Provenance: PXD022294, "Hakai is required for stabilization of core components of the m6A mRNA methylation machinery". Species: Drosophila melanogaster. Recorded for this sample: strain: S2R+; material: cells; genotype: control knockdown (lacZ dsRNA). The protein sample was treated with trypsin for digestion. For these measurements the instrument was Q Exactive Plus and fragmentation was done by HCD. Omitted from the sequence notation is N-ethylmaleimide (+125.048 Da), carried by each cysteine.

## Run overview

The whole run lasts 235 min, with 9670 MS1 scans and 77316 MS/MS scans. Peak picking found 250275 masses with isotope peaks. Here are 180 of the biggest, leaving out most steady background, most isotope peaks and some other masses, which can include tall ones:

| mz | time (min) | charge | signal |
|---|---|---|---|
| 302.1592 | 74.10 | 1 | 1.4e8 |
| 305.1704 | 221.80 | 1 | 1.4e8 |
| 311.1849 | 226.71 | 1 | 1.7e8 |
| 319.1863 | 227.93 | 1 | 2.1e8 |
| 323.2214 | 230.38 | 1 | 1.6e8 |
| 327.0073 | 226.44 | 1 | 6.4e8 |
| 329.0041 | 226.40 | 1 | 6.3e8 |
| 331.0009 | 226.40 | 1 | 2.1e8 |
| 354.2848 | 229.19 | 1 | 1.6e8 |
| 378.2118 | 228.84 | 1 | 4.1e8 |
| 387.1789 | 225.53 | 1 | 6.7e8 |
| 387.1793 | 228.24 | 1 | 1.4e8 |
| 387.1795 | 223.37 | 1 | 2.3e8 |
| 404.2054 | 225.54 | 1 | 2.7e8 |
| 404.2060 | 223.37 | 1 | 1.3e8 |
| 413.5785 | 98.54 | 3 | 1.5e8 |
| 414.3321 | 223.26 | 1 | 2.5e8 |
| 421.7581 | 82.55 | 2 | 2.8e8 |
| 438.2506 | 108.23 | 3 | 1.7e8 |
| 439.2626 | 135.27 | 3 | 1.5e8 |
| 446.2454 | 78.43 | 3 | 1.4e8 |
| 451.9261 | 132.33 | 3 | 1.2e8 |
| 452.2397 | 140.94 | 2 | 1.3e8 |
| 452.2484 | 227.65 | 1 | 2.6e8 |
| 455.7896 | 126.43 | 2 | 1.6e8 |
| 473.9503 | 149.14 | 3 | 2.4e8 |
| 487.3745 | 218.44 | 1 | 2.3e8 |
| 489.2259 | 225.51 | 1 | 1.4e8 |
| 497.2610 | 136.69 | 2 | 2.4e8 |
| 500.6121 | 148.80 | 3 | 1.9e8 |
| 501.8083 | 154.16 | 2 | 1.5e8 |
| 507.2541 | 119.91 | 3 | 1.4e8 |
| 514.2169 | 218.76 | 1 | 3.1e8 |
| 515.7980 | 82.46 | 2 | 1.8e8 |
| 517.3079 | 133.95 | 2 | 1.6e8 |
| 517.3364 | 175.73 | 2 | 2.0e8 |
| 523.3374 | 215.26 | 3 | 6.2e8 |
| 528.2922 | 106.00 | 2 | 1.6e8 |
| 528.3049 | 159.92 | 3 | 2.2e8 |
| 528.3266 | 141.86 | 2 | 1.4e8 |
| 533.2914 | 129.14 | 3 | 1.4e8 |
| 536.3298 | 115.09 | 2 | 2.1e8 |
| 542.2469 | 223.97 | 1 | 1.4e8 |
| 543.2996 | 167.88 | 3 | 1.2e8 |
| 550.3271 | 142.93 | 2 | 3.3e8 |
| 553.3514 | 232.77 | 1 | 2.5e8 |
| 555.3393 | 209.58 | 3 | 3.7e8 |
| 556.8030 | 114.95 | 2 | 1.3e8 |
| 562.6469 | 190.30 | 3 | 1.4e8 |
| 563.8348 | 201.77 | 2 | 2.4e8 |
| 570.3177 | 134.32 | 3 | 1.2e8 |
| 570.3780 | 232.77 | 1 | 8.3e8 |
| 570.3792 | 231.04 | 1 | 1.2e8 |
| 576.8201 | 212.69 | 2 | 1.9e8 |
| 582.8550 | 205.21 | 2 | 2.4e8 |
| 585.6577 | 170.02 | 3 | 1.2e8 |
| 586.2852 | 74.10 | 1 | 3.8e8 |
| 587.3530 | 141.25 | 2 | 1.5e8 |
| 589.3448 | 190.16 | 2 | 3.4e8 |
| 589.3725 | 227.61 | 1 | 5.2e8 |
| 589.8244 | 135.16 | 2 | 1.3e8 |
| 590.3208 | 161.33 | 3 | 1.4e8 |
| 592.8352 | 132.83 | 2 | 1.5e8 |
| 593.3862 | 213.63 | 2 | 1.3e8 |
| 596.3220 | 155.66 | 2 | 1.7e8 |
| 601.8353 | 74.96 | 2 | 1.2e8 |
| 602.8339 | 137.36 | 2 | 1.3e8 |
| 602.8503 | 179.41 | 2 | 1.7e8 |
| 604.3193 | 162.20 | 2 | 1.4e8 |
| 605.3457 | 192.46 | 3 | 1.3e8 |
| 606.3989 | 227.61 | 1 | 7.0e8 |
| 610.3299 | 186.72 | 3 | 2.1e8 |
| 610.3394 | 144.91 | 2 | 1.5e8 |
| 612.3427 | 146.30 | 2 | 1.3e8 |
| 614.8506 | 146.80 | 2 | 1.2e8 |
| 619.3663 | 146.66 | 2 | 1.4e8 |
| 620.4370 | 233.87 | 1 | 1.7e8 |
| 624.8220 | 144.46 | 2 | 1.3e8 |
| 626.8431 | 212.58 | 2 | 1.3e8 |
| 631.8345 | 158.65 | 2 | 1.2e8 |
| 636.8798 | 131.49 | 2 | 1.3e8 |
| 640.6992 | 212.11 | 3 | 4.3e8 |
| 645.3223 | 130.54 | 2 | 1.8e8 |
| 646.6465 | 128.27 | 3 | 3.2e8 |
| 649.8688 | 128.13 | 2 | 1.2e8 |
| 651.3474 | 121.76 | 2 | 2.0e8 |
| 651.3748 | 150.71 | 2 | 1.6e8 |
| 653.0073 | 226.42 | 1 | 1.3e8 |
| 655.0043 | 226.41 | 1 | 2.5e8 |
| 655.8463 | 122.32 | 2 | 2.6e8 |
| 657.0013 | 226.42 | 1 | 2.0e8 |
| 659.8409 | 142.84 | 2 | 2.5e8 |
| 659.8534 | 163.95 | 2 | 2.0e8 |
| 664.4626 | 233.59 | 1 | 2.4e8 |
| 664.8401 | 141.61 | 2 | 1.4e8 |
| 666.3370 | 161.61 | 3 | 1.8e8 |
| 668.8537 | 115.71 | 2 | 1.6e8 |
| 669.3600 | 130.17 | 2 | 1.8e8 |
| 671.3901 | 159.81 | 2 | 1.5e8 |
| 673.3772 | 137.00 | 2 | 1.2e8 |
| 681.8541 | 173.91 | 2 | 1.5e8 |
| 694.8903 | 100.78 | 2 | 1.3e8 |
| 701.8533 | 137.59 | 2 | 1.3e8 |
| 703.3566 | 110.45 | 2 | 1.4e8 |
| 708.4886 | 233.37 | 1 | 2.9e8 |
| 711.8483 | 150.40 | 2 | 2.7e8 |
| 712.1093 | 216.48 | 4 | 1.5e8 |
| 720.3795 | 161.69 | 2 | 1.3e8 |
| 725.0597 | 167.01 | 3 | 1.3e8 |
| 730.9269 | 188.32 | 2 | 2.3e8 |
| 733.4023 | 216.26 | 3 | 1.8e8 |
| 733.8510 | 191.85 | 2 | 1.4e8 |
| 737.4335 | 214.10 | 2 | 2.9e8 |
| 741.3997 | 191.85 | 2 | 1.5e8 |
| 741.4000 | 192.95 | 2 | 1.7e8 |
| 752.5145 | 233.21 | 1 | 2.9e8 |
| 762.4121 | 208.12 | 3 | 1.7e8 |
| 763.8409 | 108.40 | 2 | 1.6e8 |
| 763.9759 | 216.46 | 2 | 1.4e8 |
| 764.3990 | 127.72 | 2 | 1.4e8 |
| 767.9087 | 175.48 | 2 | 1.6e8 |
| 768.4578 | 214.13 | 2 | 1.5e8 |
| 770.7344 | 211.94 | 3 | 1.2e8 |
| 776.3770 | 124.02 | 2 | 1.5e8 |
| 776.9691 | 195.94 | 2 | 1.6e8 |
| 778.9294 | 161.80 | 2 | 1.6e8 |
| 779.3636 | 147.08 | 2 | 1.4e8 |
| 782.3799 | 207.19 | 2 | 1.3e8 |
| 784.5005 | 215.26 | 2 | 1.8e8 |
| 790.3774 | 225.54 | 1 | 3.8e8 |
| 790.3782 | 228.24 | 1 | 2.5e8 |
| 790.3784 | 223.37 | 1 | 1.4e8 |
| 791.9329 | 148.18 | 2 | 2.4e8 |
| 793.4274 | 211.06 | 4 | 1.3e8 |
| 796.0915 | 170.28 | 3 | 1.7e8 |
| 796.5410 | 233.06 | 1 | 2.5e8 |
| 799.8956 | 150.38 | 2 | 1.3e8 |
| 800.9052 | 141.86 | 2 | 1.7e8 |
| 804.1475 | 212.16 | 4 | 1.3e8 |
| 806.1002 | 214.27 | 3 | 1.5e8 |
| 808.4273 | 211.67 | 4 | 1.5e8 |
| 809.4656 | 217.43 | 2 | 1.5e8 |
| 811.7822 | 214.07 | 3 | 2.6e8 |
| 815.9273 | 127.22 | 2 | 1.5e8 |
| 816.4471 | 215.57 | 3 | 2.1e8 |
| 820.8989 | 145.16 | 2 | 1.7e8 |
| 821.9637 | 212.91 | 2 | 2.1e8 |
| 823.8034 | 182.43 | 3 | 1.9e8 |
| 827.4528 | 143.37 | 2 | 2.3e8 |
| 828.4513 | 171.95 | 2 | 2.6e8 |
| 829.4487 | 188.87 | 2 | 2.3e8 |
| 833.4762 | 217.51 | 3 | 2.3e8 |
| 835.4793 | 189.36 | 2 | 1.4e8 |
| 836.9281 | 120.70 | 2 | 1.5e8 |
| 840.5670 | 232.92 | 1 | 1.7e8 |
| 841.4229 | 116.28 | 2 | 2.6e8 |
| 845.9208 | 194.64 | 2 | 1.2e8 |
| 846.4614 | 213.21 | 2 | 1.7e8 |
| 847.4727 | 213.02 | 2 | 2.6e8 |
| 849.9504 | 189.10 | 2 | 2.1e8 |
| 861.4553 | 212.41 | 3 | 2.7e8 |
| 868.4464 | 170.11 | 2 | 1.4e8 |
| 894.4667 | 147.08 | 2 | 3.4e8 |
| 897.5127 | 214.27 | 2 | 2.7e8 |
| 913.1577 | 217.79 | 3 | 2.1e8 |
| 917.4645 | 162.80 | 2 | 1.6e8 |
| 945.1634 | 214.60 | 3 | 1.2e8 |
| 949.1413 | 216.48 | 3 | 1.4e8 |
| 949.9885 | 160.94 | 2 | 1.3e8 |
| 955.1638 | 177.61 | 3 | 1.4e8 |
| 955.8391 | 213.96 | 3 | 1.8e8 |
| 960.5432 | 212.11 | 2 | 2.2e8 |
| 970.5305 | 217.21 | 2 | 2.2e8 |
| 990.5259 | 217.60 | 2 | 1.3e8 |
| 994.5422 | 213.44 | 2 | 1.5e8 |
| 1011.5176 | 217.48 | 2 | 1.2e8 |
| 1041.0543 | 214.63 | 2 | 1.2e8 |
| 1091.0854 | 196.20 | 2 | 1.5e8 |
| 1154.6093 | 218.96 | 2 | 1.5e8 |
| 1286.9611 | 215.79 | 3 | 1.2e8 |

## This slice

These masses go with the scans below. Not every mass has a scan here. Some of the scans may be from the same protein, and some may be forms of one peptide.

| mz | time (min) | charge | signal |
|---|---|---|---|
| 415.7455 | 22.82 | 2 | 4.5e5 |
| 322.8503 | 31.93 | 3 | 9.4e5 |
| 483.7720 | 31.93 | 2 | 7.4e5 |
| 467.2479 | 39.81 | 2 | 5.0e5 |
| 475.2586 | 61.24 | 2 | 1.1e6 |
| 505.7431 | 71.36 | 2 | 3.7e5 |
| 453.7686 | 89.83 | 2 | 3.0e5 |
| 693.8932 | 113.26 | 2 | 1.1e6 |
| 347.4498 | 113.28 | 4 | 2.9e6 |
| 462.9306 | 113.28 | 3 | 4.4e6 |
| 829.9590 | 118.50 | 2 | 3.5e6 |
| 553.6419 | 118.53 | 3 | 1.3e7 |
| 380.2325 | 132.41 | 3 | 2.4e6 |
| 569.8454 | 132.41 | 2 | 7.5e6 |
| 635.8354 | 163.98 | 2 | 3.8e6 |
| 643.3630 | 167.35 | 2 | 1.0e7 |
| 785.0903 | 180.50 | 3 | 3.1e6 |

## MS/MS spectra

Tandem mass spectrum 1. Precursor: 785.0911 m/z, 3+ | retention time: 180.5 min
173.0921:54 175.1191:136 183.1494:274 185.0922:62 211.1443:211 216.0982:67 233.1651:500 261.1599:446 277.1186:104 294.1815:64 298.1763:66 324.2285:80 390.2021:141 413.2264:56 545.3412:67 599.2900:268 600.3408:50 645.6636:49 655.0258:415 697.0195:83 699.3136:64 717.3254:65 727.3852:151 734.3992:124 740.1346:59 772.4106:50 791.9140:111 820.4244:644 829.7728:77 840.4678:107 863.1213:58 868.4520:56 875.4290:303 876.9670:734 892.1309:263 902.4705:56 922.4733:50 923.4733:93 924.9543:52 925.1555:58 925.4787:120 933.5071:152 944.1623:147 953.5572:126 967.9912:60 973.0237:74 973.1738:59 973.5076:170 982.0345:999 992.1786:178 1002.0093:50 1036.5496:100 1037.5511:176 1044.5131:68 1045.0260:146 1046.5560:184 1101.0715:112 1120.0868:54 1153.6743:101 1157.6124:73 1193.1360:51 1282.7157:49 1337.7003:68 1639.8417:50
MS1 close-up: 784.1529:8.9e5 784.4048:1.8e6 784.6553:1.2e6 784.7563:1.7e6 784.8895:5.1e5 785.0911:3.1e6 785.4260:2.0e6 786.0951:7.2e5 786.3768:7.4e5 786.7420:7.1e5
Rank 1: IFEPILGDNAESILLKGEHTR at M+1
Certainty: firm
From: DNA polymerase delta catalytic subunit (PolD1, P54358)
Fragment matches: 175.1191 -> y(1), 183.1494 -> internal PI-CO, 211.1443 -> internal PI, 233.1651 -> a(2), 261.1599 -> b(2), 277.1186 -> internal FE, 324.2285 -> internal PIL, 390.2021 -> b(3), 413.2264 -> y(3), 599.2900 -> y(5), 600.3408 -> b(5), 655.0258 -> y(18)+++, 727.3852 -> y(6), 734.3992 -> y(13)++, 791.9140 -> y(14)++, 820.4244 -> y(15)++, 840.4678 -> y(7), 868.4520 -> y(16)-NH3++, 876.9670 -> y(16)++, 933.5071 -> y(17)++, 953.5572 -> y(8), 973.0237 -> y(18)-H2O++, 982.0345 -> y(18)++, 1037.5511 -> y(19)-H2O++, 1046.5560 -> y(19)++, 1120.0868 -> y(20)++, 1153.6743 -> y(10), 1282.7157 -> y(11), 1639.8417 -> y(15)

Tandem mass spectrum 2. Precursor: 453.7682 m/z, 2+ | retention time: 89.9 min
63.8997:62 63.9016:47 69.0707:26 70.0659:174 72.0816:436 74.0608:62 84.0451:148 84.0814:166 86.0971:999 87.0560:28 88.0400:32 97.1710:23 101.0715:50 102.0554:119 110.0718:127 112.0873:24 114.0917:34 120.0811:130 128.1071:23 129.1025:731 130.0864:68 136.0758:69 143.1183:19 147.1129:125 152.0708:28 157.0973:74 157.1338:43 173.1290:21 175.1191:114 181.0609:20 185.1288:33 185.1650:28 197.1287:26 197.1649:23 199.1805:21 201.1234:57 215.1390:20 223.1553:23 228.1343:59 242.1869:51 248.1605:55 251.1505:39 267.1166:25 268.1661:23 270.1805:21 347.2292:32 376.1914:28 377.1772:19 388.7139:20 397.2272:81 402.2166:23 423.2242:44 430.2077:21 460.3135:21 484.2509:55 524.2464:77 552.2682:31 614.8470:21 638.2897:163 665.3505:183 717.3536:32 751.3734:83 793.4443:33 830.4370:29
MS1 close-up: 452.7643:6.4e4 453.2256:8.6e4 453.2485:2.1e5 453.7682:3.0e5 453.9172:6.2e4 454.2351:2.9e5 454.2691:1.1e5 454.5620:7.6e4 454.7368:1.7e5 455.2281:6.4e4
Rank 1: LKLEFEK
Certainty: tentative
Other possibilities: IKLEFEK, tentative
From: DNA polymerase delta catalytic subunit (PolD1, P54358)
Fragment matches (best match): 84.0451 -> Imm-E-H2O, 84.0814 -> Imm-K-NH3, 86.0971 -> Imm-L/I, 102.0554 -> Imm-E, 120.0811 -> Imm-F, 129.1025 -> y(1)-H2O, 130.0864 -> y(1)-NH3, 147.1129 -> y(1), 242.1869 -> b(2), 388.7139 -> y(6)-NH3++, 397.2272 -> y(6)++, 423.2242 -> y(3), 552.2682 -> y(4), 665.3505 -> y(5), 793.4443 -> y(6)

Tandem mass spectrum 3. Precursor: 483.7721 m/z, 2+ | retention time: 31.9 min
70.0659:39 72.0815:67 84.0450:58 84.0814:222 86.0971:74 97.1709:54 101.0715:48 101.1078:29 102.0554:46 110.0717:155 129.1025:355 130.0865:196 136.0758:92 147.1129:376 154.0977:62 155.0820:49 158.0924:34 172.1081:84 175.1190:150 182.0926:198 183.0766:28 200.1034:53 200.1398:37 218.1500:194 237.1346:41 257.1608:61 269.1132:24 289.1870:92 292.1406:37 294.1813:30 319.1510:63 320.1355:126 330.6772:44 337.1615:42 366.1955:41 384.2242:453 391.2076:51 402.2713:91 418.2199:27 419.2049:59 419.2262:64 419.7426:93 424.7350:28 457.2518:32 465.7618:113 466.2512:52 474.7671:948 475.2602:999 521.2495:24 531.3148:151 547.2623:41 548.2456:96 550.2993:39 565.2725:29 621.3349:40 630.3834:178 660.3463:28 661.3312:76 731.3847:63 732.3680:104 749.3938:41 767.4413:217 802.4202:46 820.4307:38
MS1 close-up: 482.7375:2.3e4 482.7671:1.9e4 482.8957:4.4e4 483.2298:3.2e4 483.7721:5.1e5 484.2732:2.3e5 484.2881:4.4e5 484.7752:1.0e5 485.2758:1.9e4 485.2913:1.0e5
Rank 1: QAHVELAAK
Certainty: firm
From: DNA polymerase delta catalytic subunit (PolD1, P54358)
Fragment matches: 72.0815 -> Imm-V, 84.0450 -> Imm-E-H2O, 84.0814 -> Imm-K-NH3, 86.0971 -> Imm-L/I, 101.0715 -> a(1), 101.1078 -> Imm-K, 102.0554 -> Imm-E, 110.0717 -> Imm-H, 129.1025 -> y(1)-H2O, 130.0865 -> y(1)-NH3, 147.1129 -> y(1), 172.1081 -> a(2), 182.0926 -> b(2)-H2O, 183.0766 -> b(2)-NH3, 200.1034 -> b(2), 200.1398 -> y(2)-H2O, 218.1500 -> y(2), 237.1346 -> internal HV, 289.1870 -> y(3), 319.1510 -> b(3)-H2O, 320.1355 -> b(3)-NH3, 330.6772 -> b(6)-H2O++, 337.1615 -> b(3), 366.1955 -> b(7)-H2O++, 384.2242 -> y(7)++, 402.2713 -> y(4), 418.2199 -> b(4)-H2O, 419.2049 -> b(4)-NH3, 419.7426 -> y(8)++, 474.7671 -> precursor-H2O++, 475.2602 -> precursor-NH3++, 531.3148 -> y(5), 547.2623 -> b(5)-H2O, 548.2456 -> b(5)-NH3, 565.2725 -> b(5), 630.3834 -> y(6), 660.3463 -> b(6)-H2O, 661.3312 -> b(6)-NH3, 731.3847 -> b(7)-H2O, 732.3680 -> b(7)-NH3, 749.3938 -> b(7), 767.4413 -> y(7), 802.4202 -> b(8)-H2O, 820.4307 -> b(8)

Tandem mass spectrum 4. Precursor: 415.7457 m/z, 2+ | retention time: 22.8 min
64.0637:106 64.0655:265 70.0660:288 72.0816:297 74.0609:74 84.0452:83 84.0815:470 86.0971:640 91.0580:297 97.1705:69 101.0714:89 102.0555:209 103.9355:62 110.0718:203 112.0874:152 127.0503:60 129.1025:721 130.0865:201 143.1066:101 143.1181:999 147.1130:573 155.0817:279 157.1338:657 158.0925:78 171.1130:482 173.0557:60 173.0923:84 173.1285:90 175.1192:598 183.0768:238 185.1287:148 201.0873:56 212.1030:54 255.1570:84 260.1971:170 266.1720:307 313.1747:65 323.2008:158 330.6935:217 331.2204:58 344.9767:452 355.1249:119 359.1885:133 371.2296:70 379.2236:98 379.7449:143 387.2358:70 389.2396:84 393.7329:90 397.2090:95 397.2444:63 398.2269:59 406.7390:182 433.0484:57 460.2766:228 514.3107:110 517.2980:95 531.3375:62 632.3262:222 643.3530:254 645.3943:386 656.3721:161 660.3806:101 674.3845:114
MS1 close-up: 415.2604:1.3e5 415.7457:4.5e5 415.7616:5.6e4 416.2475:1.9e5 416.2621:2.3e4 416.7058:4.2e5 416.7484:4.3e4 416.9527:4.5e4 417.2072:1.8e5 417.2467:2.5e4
Rank 1: GIETVRR
Certainty: fair
From: DNA polymerase delta catalytic subunit (PolD1, P54358) (or a close relative), if the peptide is right
Fragment matches: 72.0816 -> Imm-V, 74.0609 -> Imm-T, 84.0452 -> Imm-E-H2O, 86.0971 -> Imm-L/I, 102.0555 -> Imm-E, 112.0874 -> Imm-R-NH3, 143.1181 -> a(2), 158.0925 -> y(1)-NH3, 171.1130 -> b(2), 175.1192 -> y(1), 266.1720 -> y(4)++, 330.6935 -> y(5)++, 331.2204 -> y(2), 387.2358 -> y(6)++, 406.7390 -> precursor-H2O++, 514.3107 -> y(4)-NH3, 531.3375 -> y(4), 643.3530 -> y(5)-NH3, 656.3721 -> b(6), 660.3806 -> y(5)

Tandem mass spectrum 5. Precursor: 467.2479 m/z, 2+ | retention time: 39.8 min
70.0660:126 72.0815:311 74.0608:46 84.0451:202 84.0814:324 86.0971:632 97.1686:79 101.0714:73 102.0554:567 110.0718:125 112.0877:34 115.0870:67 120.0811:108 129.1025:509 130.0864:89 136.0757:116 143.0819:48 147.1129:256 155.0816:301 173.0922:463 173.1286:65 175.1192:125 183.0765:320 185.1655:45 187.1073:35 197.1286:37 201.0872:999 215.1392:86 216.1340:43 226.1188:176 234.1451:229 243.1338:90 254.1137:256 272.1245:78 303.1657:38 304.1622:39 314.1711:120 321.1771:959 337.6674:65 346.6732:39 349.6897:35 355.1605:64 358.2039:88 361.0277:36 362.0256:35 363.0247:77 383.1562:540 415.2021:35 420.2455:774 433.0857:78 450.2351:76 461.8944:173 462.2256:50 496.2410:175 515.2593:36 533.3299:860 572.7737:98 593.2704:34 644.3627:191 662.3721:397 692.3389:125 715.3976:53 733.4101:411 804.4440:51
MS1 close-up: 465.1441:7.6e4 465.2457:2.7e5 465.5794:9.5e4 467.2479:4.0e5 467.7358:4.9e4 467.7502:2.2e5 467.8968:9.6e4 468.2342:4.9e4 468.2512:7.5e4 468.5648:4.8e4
Rank 1: EAAELVSSK
Certainty: firm
From: DNA polymerase delta catalytic subunit (PolD1, P54358)
Fragment matches: 72.0815 -> Imm-V, 84.0451 -> Imm-E-H2O, 84.0814 -> Imm-K-NH3, 86.0971 -> Imm-L/I, 102.0554 -> a(1), 115.0870 -> internal AA-CO, 129.1025 -> y(1)-H2O, 130.0864 -> y(1)-NH3, 143.0819 -> internal AA, 147.1129 -> y(1), 173.0922 -> a(2), 183.0765 -> b(2)-H2O, 187.1073 -> internal VS, 201.0872 -> b(2), 215.1392 -> internal EL-CO, 216.1340 -> y(2)-H2O, 234.1451 -> y(2), 243.1338 -> internal EL, 254.1137 -> b(3)-H2O, 272.1245 -> b(3), 303.1657 -> y(3)-H2O, 314.1711 -> internal AEL, 321.1771 -> y(3), 358.2039 -> y(7)-H2O++, 383.1562 -> b(4)-H2O, 420.2455 -> y(4), 496.2410 -> b(5)-H2O, 533.3299 -> y(5), 644.3627 -> y(6)-H2O, 662.3721 -> y(6), 715.3976 -> y(7)-H2O, 733.4101 -> y(7), 804.4440 -> y(8)

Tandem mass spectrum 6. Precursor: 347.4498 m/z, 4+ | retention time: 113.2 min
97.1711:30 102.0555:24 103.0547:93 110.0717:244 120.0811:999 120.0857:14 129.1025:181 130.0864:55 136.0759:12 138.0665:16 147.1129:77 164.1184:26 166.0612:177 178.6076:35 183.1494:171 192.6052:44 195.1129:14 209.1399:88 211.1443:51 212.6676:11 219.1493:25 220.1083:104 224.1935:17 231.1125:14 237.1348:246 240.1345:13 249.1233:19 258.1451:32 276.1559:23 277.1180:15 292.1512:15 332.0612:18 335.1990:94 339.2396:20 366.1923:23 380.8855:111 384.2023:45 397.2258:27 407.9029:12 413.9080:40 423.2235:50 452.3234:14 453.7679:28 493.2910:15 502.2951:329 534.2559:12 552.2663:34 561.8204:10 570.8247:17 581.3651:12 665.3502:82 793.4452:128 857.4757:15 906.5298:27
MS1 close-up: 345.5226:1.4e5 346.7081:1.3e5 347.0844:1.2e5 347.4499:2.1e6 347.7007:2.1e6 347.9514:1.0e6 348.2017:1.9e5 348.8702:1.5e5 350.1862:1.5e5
Rank 1: FVHPIKLEFEK
Certainty: firm
From: DNA polymerase delta catalytic subunit (PolD1, P54358)
Fragment matches: 102.0555 -> Imm-E, 110.0717 -> Imm-H, 120.0811 -> Imm-F, 129.1025 -> y(1)-H2O, 130.0864 -> y(1)-NH3, 147.1129 -> y(1), 183.1494 -> internal PI-CO, 192.6052 -> b(3)++, 209.1399 -> internal VH-CO, 211.1443 -> internal PI, 219.1493 -> a(2), 237.1348 -> internal VH, 249.1233 -> internal EF-CO, 258.1451 -> y(2)-H2O, 276.1559 -> y(2), 277.1180 -> internal EF, 335.1990 -> y(8)+++, 339.2396 -> internal PIK, 366.1923 -> b(3)-H2O, 380.8855 -> y(9)+++, 384.2023 -> b(3), 397.2258 -> y(6)++, 413.9080 -> y(10)+++, 423.2235 -> y(3), 452.3234 -> internal PIKL, 453.7679 -> y(7)++, 493.2910 -> y(8)-H2O++, 502.2951 -> y(8)++, 534.2559 -> y(4)-H2O, 552.2663 -> y(4), 561.8204 -> y(9)-H2O++, 570.8247 -> y(9)++, 581.3651 -> internal PIKLE, 665.3502 -> y(5), 793.4452 -> y(6), 906.5298 -> y(7)

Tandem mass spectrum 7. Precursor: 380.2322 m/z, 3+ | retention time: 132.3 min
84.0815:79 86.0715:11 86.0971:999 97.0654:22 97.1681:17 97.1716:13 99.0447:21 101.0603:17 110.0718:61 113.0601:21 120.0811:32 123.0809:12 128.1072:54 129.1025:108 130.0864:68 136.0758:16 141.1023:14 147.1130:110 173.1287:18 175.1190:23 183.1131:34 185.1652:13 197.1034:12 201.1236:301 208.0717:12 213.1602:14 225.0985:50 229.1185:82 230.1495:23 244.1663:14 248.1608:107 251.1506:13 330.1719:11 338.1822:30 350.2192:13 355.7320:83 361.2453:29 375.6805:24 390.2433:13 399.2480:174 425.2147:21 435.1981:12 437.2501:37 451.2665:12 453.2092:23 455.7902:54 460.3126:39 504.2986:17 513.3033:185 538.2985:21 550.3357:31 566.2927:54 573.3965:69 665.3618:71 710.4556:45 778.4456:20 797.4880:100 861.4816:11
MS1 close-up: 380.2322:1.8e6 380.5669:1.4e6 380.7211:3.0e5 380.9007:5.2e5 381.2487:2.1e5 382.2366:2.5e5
Rank 1: IDISHLVITK
Certainty: firm
From: DNA polymerase delta catalytic subunit (PolD1, P54358)
Fragment matches: 84.0815 -> Imm-K-NH3, 86.0971 -> Imm-L/I, 110.0718 -> Imm-H, 129.1025 -> y(1)-H2O, 130.0864 -> y(1)-NH3, 147.1130 -> y(1), 185.1652 -> internal LV-CO, 197.1034 -> internal SH-CO, 201.1236 -> a(2), 213.1602 -> internal LV, 225.0985 -> internal SH, 229.1185 -> b(2), 230.1495 -> y(2)-H2O, 248.1608 -> y(2), 251.1506 -> internal HL, 338.1822 -> internal ISH, 350.2192 -> internal HLV, 355.7320 -> y(6)++, 361.2453 -> y(3), 390.2433 -> y(7)-H2O++, 399.2480 -> y(7)++, 437.2501 -> internal SHLV, 451.2665 -> internal ISHL, 453.2092 -> internal DISH, 455.7902 -> y(8)++, 460.3126 -> y(4), 504.2986 -> y(9)-H2O++, 513.3033 -> y(9)++, 538.2985 -> a(5), 566.2927 -> b(5), 573.3965 -> y(5), 710.4556 -> y(6), 778.4456 -> b(7), 797.4880 -> y(7)

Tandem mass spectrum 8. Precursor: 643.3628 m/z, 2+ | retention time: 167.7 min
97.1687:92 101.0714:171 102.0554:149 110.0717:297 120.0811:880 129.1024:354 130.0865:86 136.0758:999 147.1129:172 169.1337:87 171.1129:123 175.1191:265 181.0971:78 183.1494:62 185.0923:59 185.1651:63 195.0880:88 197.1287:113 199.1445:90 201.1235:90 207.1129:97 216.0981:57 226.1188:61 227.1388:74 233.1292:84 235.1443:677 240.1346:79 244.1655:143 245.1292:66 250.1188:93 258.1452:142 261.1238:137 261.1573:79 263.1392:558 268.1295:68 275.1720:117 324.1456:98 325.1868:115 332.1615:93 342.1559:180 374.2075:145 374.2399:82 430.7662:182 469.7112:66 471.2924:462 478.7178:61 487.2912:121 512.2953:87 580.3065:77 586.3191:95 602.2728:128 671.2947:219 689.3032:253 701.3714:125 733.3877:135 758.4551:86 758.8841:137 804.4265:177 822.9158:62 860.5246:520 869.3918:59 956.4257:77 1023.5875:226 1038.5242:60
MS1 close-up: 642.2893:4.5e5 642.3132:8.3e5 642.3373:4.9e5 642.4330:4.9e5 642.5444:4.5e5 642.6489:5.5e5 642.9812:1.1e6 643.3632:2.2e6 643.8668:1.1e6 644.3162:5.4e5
Rank 1: VYYPYLLINK
Certainty: firm
From: DNA polymerase delta catalytic subunit (PolD1, P54358)
Fragment matches: 129.1024 -> y(1)-H2O, 130.0865 -> y(1)-NH3, 136.0758 -> Imm-Y, 147.1129 -> y(1), 235.1443 -> a(2), 245.1292 -> b(2)-H2O, 261.1573 -> y(2), 263.1392 -> b(2), 374.2075 -> internal PYL, 374.2399 -> y(3), 430.7662 -> y(7)++, 487.2912 -> internal PYLL, 512.2953 -> y(8)++, 860.5246 -> y(7), 1023.5875 -> y(8)

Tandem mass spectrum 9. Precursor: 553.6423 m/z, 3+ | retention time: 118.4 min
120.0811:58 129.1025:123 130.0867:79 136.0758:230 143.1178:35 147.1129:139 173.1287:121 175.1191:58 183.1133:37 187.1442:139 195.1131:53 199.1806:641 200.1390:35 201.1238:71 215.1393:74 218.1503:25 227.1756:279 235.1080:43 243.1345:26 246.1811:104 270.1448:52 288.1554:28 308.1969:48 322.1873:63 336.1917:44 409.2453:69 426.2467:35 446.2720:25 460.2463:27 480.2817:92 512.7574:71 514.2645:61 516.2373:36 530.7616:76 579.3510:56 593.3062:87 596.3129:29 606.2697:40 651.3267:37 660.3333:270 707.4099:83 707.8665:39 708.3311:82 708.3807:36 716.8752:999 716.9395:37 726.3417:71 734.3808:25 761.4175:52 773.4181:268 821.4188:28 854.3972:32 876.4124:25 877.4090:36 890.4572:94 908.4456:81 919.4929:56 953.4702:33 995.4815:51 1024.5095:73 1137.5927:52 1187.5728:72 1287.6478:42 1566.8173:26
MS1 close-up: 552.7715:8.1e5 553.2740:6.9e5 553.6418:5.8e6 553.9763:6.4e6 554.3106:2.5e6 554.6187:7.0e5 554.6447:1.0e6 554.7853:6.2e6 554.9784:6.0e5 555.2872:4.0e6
Rank 1: LLIERDPDGAVAYVK
Certainty: firm
From: DNA polymerase delta catalytic subunit (PolD1, P54358)
Fragment matches: 129.1025 -> y(1)-H2O, 130.0867 -> y(1)-NH3, 136.0758 -> Imm-Y, 147.1129 -> y(1), 199.1806 -> a(2), 215.1393 -> internal IE-CO, 227.1756 -> b(2), 235.1080 -> internal AY, 243.1345 -> internal IE, 246.1811 -> y(2), 409.2453 -> y(3), 460.2463 -> y(9)++, 480.2817 -> y(4), 514.2645 -> internal IERD, 579.3510 -> y(5), 651.3267 -> y(12)-H2O++, 660.3333 -> y(12)++, 707.4099 -> y(7), 707.8665 -> y(13)-H2O++, 716.8752 -> y(13)++, 773.4181 -> y(14)++, 919.4929 -> y(9)

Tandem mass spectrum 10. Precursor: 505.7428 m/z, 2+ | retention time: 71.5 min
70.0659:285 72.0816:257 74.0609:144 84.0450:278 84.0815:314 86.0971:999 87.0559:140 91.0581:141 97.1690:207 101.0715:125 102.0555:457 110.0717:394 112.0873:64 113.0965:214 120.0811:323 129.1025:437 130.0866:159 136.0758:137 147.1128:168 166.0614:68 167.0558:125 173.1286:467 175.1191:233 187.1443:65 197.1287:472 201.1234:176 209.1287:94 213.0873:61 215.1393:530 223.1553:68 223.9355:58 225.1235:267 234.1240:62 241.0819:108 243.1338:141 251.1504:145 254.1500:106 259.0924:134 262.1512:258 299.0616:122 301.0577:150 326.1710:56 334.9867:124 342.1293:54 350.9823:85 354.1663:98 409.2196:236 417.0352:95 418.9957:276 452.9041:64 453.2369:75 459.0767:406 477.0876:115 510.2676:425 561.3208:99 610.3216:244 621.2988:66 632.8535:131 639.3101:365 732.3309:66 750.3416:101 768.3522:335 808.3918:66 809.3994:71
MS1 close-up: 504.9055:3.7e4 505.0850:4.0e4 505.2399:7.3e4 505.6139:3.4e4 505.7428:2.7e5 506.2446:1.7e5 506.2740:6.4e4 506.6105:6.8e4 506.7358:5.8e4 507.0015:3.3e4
Rank 1: ELEETFSR
Certainty: firm
From: DNA polymerase delta catalytic subunit (PolD1, P54358)
Fragment matches: 74.0609 -> Imm-T, 84.0450 -> Imm-E-H2O, 86.0971 -> Imm-L/I, 102.0555 -> a(1), 112.0873 -> Imm-R-NH3, 120.0811 -> Imm-F, 175.1191 -> y(1), 215.1393 -> a(2), 225.1235 -> b(2)-H2O, 243.1338 -> b(2), 262.1512 -> y(2), 354.1663 -> b(3)-H2O, 409.2196 -> y(3), 510.2676 -> y(4), 621.2988 -> y(5)-H2O, 639.3101 -> y(5), 750.3416 -> y(6)-H2O, 768.3522 -> y(6)

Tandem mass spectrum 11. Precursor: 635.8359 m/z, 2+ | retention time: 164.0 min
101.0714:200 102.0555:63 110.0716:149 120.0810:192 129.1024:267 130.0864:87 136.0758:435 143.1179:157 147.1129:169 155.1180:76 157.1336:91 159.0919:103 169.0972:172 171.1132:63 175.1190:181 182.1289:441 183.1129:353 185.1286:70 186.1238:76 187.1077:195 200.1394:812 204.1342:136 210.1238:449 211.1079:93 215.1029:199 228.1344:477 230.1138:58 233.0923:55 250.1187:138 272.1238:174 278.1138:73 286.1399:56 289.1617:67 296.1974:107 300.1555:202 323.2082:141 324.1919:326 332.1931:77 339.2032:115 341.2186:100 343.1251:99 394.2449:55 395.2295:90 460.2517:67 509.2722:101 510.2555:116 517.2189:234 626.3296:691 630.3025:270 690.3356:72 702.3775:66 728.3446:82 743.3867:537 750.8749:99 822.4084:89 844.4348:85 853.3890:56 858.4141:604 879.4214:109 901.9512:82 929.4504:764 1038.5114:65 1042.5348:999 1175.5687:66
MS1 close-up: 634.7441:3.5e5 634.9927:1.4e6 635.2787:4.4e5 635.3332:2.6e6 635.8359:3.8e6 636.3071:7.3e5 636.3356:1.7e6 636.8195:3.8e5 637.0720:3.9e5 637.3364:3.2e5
Rank 1: QVIADLLCNR at M+1
Certainty: firm
From: DNA polymerase delta catalytic subunit (PolD1, P54358)
Fragment matches: 101.0714 -> a(1), 157.1336 -> internal IA-CO, 175.1190 -> y(1), 185.1286 -> internal IA, 200.1394 -> a(2), 210.1238 -> b(2)-H2O, 211.1079 -> b(2)-NH3, 228.1344 -> b(2), 289.1617 -> y(2), 300.1555 -> internal IAD, 323.2082 -> b(3)-H2O, 324.1919 -> b(3)-NH3, 341.2186 -> b(3), 394.2449 -> b(4)-H2O, 395.2295 -> b(4)-NH3, 509.2722 -> b(5)-H2O, 510.2555 -> b(5)-NH3, 517.2189 -> y(3), 626.3296 -> precursor-H2O++, 630.3025 -> y(4), 743.3867 -> y(5), 858.4141 -> y(6), 929.4504 -> y(7), 1042.5348 -> y(8)

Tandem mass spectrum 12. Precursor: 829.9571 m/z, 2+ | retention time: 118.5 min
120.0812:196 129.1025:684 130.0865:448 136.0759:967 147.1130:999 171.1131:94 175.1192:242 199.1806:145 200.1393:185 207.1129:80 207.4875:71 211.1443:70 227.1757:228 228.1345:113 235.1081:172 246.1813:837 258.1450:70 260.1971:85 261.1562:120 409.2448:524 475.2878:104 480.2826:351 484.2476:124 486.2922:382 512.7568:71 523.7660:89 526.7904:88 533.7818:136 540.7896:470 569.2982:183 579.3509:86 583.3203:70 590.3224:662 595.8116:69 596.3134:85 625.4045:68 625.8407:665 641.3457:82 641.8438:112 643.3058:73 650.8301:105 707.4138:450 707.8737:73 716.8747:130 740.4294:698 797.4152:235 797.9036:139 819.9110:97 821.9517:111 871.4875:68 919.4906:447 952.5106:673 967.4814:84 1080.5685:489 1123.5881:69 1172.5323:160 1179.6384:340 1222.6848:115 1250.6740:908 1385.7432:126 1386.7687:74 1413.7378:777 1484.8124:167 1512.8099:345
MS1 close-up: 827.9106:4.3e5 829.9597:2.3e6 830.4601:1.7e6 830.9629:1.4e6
Same neutral mass as scan 9, at another charge and at about the same time. Recurring here: scan 9's y(1), y(2), y(3), y(4), y(5), y(7), y(9) and y(13)++.
Rank 1: LLIERDPDGAVAYVK
Certainty: firm
From: DNA polymerase delta catalytic subunit (PolD1, P54358)
Fragment matches: 129.1025 -> y(1)-H2O, 130.0865 -> y(1)-NH3, 136.0759 -> Imm-Y, 147.1130 -> y(1), 171.1131 -> internal AV, 199.1806 -> a(2), 207.1129 -> internal AY-CO, 227.1757 -> b(2), 228.1345 -> internal GAV, 235.1081 -> internal AY, 246.1813 -> y(2), 409.2448 -> y(3), 480.2826 -> y(4), 540.7896 -> b(10)++, 579.3509 -> y(5), 590.3224 -> b(11)++, 595.8116 -> y(11)++, 596.3134 -> y(11)++ 13C, 625.4045 -> b(5), 625.8407 -> b(12)++, 707.4138 -> y(7), 707.8737 -> y(13)-H2O++, 716.8747 -> y(13)++, 740.4294 -> b(6), 919.4906 -> y(9), 952.5106 -> b(8), 1080.5685 -> b(10), 1179.6384 -> b(11), 1222.6848 -> a(12), 1250.6740 -> b(12), 1385.7432 -> a(13), 1413.7378 -> b(13), 1484.8124 -> a(14), 1512.8099 -> b(14)

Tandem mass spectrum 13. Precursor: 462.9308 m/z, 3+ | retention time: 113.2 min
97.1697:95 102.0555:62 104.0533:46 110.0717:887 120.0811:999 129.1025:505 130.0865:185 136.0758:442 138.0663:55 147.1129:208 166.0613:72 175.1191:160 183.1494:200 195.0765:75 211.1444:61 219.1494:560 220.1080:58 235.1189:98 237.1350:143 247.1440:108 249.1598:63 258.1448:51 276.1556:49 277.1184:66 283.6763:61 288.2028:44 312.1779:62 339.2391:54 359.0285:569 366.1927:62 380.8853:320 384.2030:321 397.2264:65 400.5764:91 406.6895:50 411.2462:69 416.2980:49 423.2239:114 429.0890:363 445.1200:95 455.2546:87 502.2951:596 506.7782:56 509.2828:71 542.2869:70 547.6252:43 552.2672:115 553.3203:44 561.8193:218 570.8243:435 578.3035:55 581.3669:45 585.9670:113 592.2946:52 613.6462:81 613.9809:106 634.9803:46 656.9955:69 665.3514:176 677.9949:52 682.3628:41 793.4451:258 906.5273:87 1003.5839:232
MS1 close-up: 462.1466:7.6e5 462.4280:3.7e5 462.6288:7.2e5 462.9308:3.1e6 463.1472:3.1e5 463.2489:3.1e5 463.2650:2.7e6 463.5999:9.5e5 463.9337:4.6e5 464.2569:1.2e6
The same neutral mass as scan 6, in a different charge state and at about the same time. Recurring here: that scan's y(4), y(5), y(6), y(6)++, y(7), y(8)++, y(9)++ and y(9)+++.
Rank 1: FVHPIKLEFEK
Certainty: firm
From: DNA polymerase delta catalytic subunit (PolD1, P54358)
Fragment matches: 102.0555 -> Imm-E, 110.0717 -> Imm-H, 120.0811 -> Imm-F, 129.1025 -> y(1)-H2O, 130.0865 -> y(1)-NH3, 147.1129 -> y(1), 183.1494 -> internal PI-CO, 211.1444 -> internal PI, 219.1494 -> a(2), 235.1189 -> internal HP, 237.1350 -> internal VH, 247.1440 -> b(2), 258.1448 -> y(2)-H2O, 276.1556 -> y(2), 277.1184 -> internal EF, 339.2391 -> internal PIK, 366.1927 -> b(3)-H2O, 380.8853 -> y(9)+++, 384.2030 -> b(3), 397.2264 -> y(6)++, 423.2239 -> y(3), 502.2951 -> y(8)++, 552.2672 -> y(4), 561.8193 -> y(9)-H2O++, 570.8243 -> y(9)++, 581.3669 -> internal PIKLE, 665.3514 -> y(5), 793.4451 -> y(6), 906.5273 -> y(7), 1003.5839 -> y(8)

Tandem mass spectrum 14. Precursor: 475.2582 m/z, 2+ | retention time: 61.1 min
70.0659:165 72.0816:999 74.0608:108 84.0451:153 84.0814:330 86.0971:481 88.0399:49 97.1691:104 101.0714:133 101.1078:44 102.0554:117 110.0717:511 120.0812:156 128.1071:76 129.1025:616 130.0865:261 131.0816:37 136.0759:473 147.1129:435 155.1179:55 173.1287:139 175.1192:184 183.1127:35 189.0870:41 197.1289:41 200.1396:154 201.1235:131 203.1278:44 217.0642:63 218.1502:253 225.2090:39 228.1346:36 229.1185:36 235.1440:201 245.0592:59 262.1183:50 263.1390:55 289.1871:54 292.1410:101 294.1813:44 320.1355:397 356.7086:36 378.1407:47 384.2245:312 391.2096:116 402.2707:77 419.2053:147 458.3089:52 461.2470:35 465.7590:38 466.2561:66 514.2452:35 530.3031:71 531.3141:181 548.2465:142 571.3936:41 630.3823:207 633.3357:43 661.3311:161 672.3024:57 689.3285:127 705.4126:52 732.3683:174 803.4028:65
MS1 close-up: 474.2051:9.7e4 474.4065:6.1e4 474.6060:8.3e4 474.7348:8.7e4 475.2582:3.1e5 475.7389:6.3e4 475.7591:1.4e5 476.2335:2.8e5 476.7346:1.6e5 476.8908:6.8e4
Against scan 3, the neutral mass is about 17.03 Da lighter. The peaks in common include that scan's y(1), y(2), y(3), y(4), y(5), y(6) and y(7)++. Shifted by that mass: that scan's b(3) to 320.1355, b(5) to 548.2465, b(7) to 732.3683, b(8) to 803.4028.
Rank 1: [-17.0265]-QAHVELAAK
Certainty: firm
From: DNA polymerase delta catalytic subunit (PolD1, P54358)
Fragment matches: 72.0816 -> Imm-V, 84.0451 -> a(1), 84.0814 -> Imm-K-NH3, 86.0971 -> Imm-L/I, 101.0714 -> Imm-Q, 101.1078 -> Imm-K, 102.0554 -> Imm-E, 110.0717 -> Imm-H, 129.1025 -> y(1)-H2O, 130.0865 -> y(1)-NH3, 147.1129 -> y(1), 200.1396 -> y(2)-H2O, 201.1235 -> y(2)-NH3, 218.1502 -> y(2), 229.1185 -> internal VE, 289.1871 -> y(3), 292.1410 -> a(3), 320.1355 -> b(3), 384.2245 -> y(7)++, 391.2096 -> a(4), 402.2707 -> y(4), 419.2053 -> b(4), 466.2561 -> precursor-H2O++, 531.3141 -> y(5), 548.2465 -> b(5), 630.3823 -> y(6), 633.3357 -> a(6), 661.3311 -> b(6), 732.3683 -> b(7), 803.4028 -> b(8)

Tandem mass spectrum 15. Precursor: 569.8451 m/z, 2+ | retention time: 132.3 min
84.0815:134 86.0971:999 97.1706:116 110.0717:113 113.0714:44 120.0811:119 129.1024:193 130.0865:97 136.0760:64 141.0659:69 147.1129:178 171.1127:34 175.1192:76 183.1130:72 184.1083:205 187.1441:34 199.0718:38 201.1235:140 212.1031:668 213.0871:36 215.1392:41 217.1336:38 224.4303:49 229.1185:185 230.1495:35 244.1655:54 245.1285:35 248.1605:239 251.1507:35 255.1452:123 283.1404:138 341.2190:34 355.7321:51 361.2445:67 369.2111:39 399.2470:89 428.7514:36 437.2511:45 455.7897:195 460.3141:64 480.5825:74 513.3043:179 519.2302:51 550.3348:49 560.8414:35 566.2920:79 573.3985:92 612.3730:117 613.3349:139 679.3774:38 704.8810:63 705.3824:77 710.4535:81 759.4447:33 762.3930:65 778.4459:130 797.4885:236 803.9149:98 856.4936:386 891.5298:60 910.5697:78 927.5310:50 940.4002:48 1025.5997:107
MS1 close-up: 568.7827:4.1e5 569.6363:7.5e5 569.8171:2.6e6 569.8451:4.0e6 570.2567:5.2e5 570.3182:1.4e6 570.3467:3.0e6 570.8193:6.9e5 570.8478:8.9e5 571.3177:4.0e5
The same neutral mass as scan 7, at another charge and at about the same time. The peaks in common include that scan's y(4), y(5), y(6), y(6)++, y(7), y(7)++, y(8)++ and y(9)++.
Rank 1: IDISHLVITK
Certainty: firm
From: DNA polymerase delta catalytic subunit (PolD1, P54358)
Fragment matches: 84.0815 -> Imm-K-NH3, 86.0971 -> Imm-L/I, 110.0717 -> Imm-H, 129.1024 -> y(1)-H2O, 130.0865 -> y(1)-NH3, 147.1129 -> y(1), 187.1441 -> internal IT-CO, 201.1235 -> a(2), 215.1392 -> internal IT, 229.1185 -> b(2), 230.1495 -> y(2)-H2O, 248.1605 -> y(2), 251.1507 -> internal HL, 355.7321 -> y(6)++, 361.2445 -> y(3), 399.2470 -> y(7)++, 437.2511 -> internal SHLV, 455.7897 -> y(8)++, 460.3141 -> y(4), 513.3043 -> y(9)++, 560.8414 -> precursor-H2O++, 566.2920 -> b(5), 573.3985 -> y(5), 679.3774 -> b(6), 710.4535 -> y(6), 778.4459 -> b(7), 797.4885 -> y(7), 891.5298 -> b(8), 910.5697 -> y(8), 1025.5997 -> y(9)

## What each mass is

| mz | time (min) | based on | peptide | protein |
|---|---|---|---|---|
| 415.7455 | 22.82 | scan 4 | GIETVRR (uncertain) | PolD1 (or a close relative), if the peptide is right |
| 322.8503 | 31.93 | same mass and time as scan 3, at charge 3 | QAHVELAAK | PolD1 |
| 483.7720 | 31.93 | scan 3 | QAHVELAAK | PolD1 |
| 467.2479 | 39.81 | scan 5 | EAAELVSSK | PolD1 |
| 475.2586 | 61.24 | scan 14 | [-17.0265]-QAHVELAAK | PolD1 |
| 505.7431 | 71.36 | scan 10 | ELEETFSR | PolD1 |
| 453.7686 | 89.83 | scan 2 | LKLEFEK (I or L uncertain) | PolD1 |
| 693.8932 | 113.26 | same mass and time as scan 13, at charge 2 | FVHPIKLEFEK | PolD1 |
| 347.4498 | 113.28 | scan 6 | FVHPIKLEFEK | PolD1 |
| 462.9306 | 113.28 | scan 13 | FVHPIKLEFEK | PolD1 |
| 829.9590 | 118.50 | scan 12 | LLIERDPDGAVAYVK | PolD1 |
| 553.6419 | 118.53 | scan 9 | LLIERDPDGAVAYVK | PolD1 |
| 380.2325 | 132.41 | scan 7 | IDISHLVITK | PolD1 |
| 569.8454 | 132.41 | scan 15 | IDISHLVITK | PolD1 |
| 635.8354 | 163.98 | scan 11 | QVIADLLCNR at M+1 | PolD1 |
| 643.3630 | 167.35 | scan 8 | VYYPYLLINK | PolD1 |
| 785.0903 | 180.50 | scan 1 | IFEPILGDNAESILLKGEHTR at M+1 | PolD1 |

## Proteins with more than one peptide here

- Scans 1, 2, 3, 5, 6, 7, 8, 9, 10, 11, 12, 13, 14 and 15: 10 peptides of DNA polymerase delta catalytic subunit (PolD1, P54358). These scans cover residues 766-795, 839-873, 884-892, 955-975 and 1034-1041 of its 1092 residues. Scan 4 may belong here too.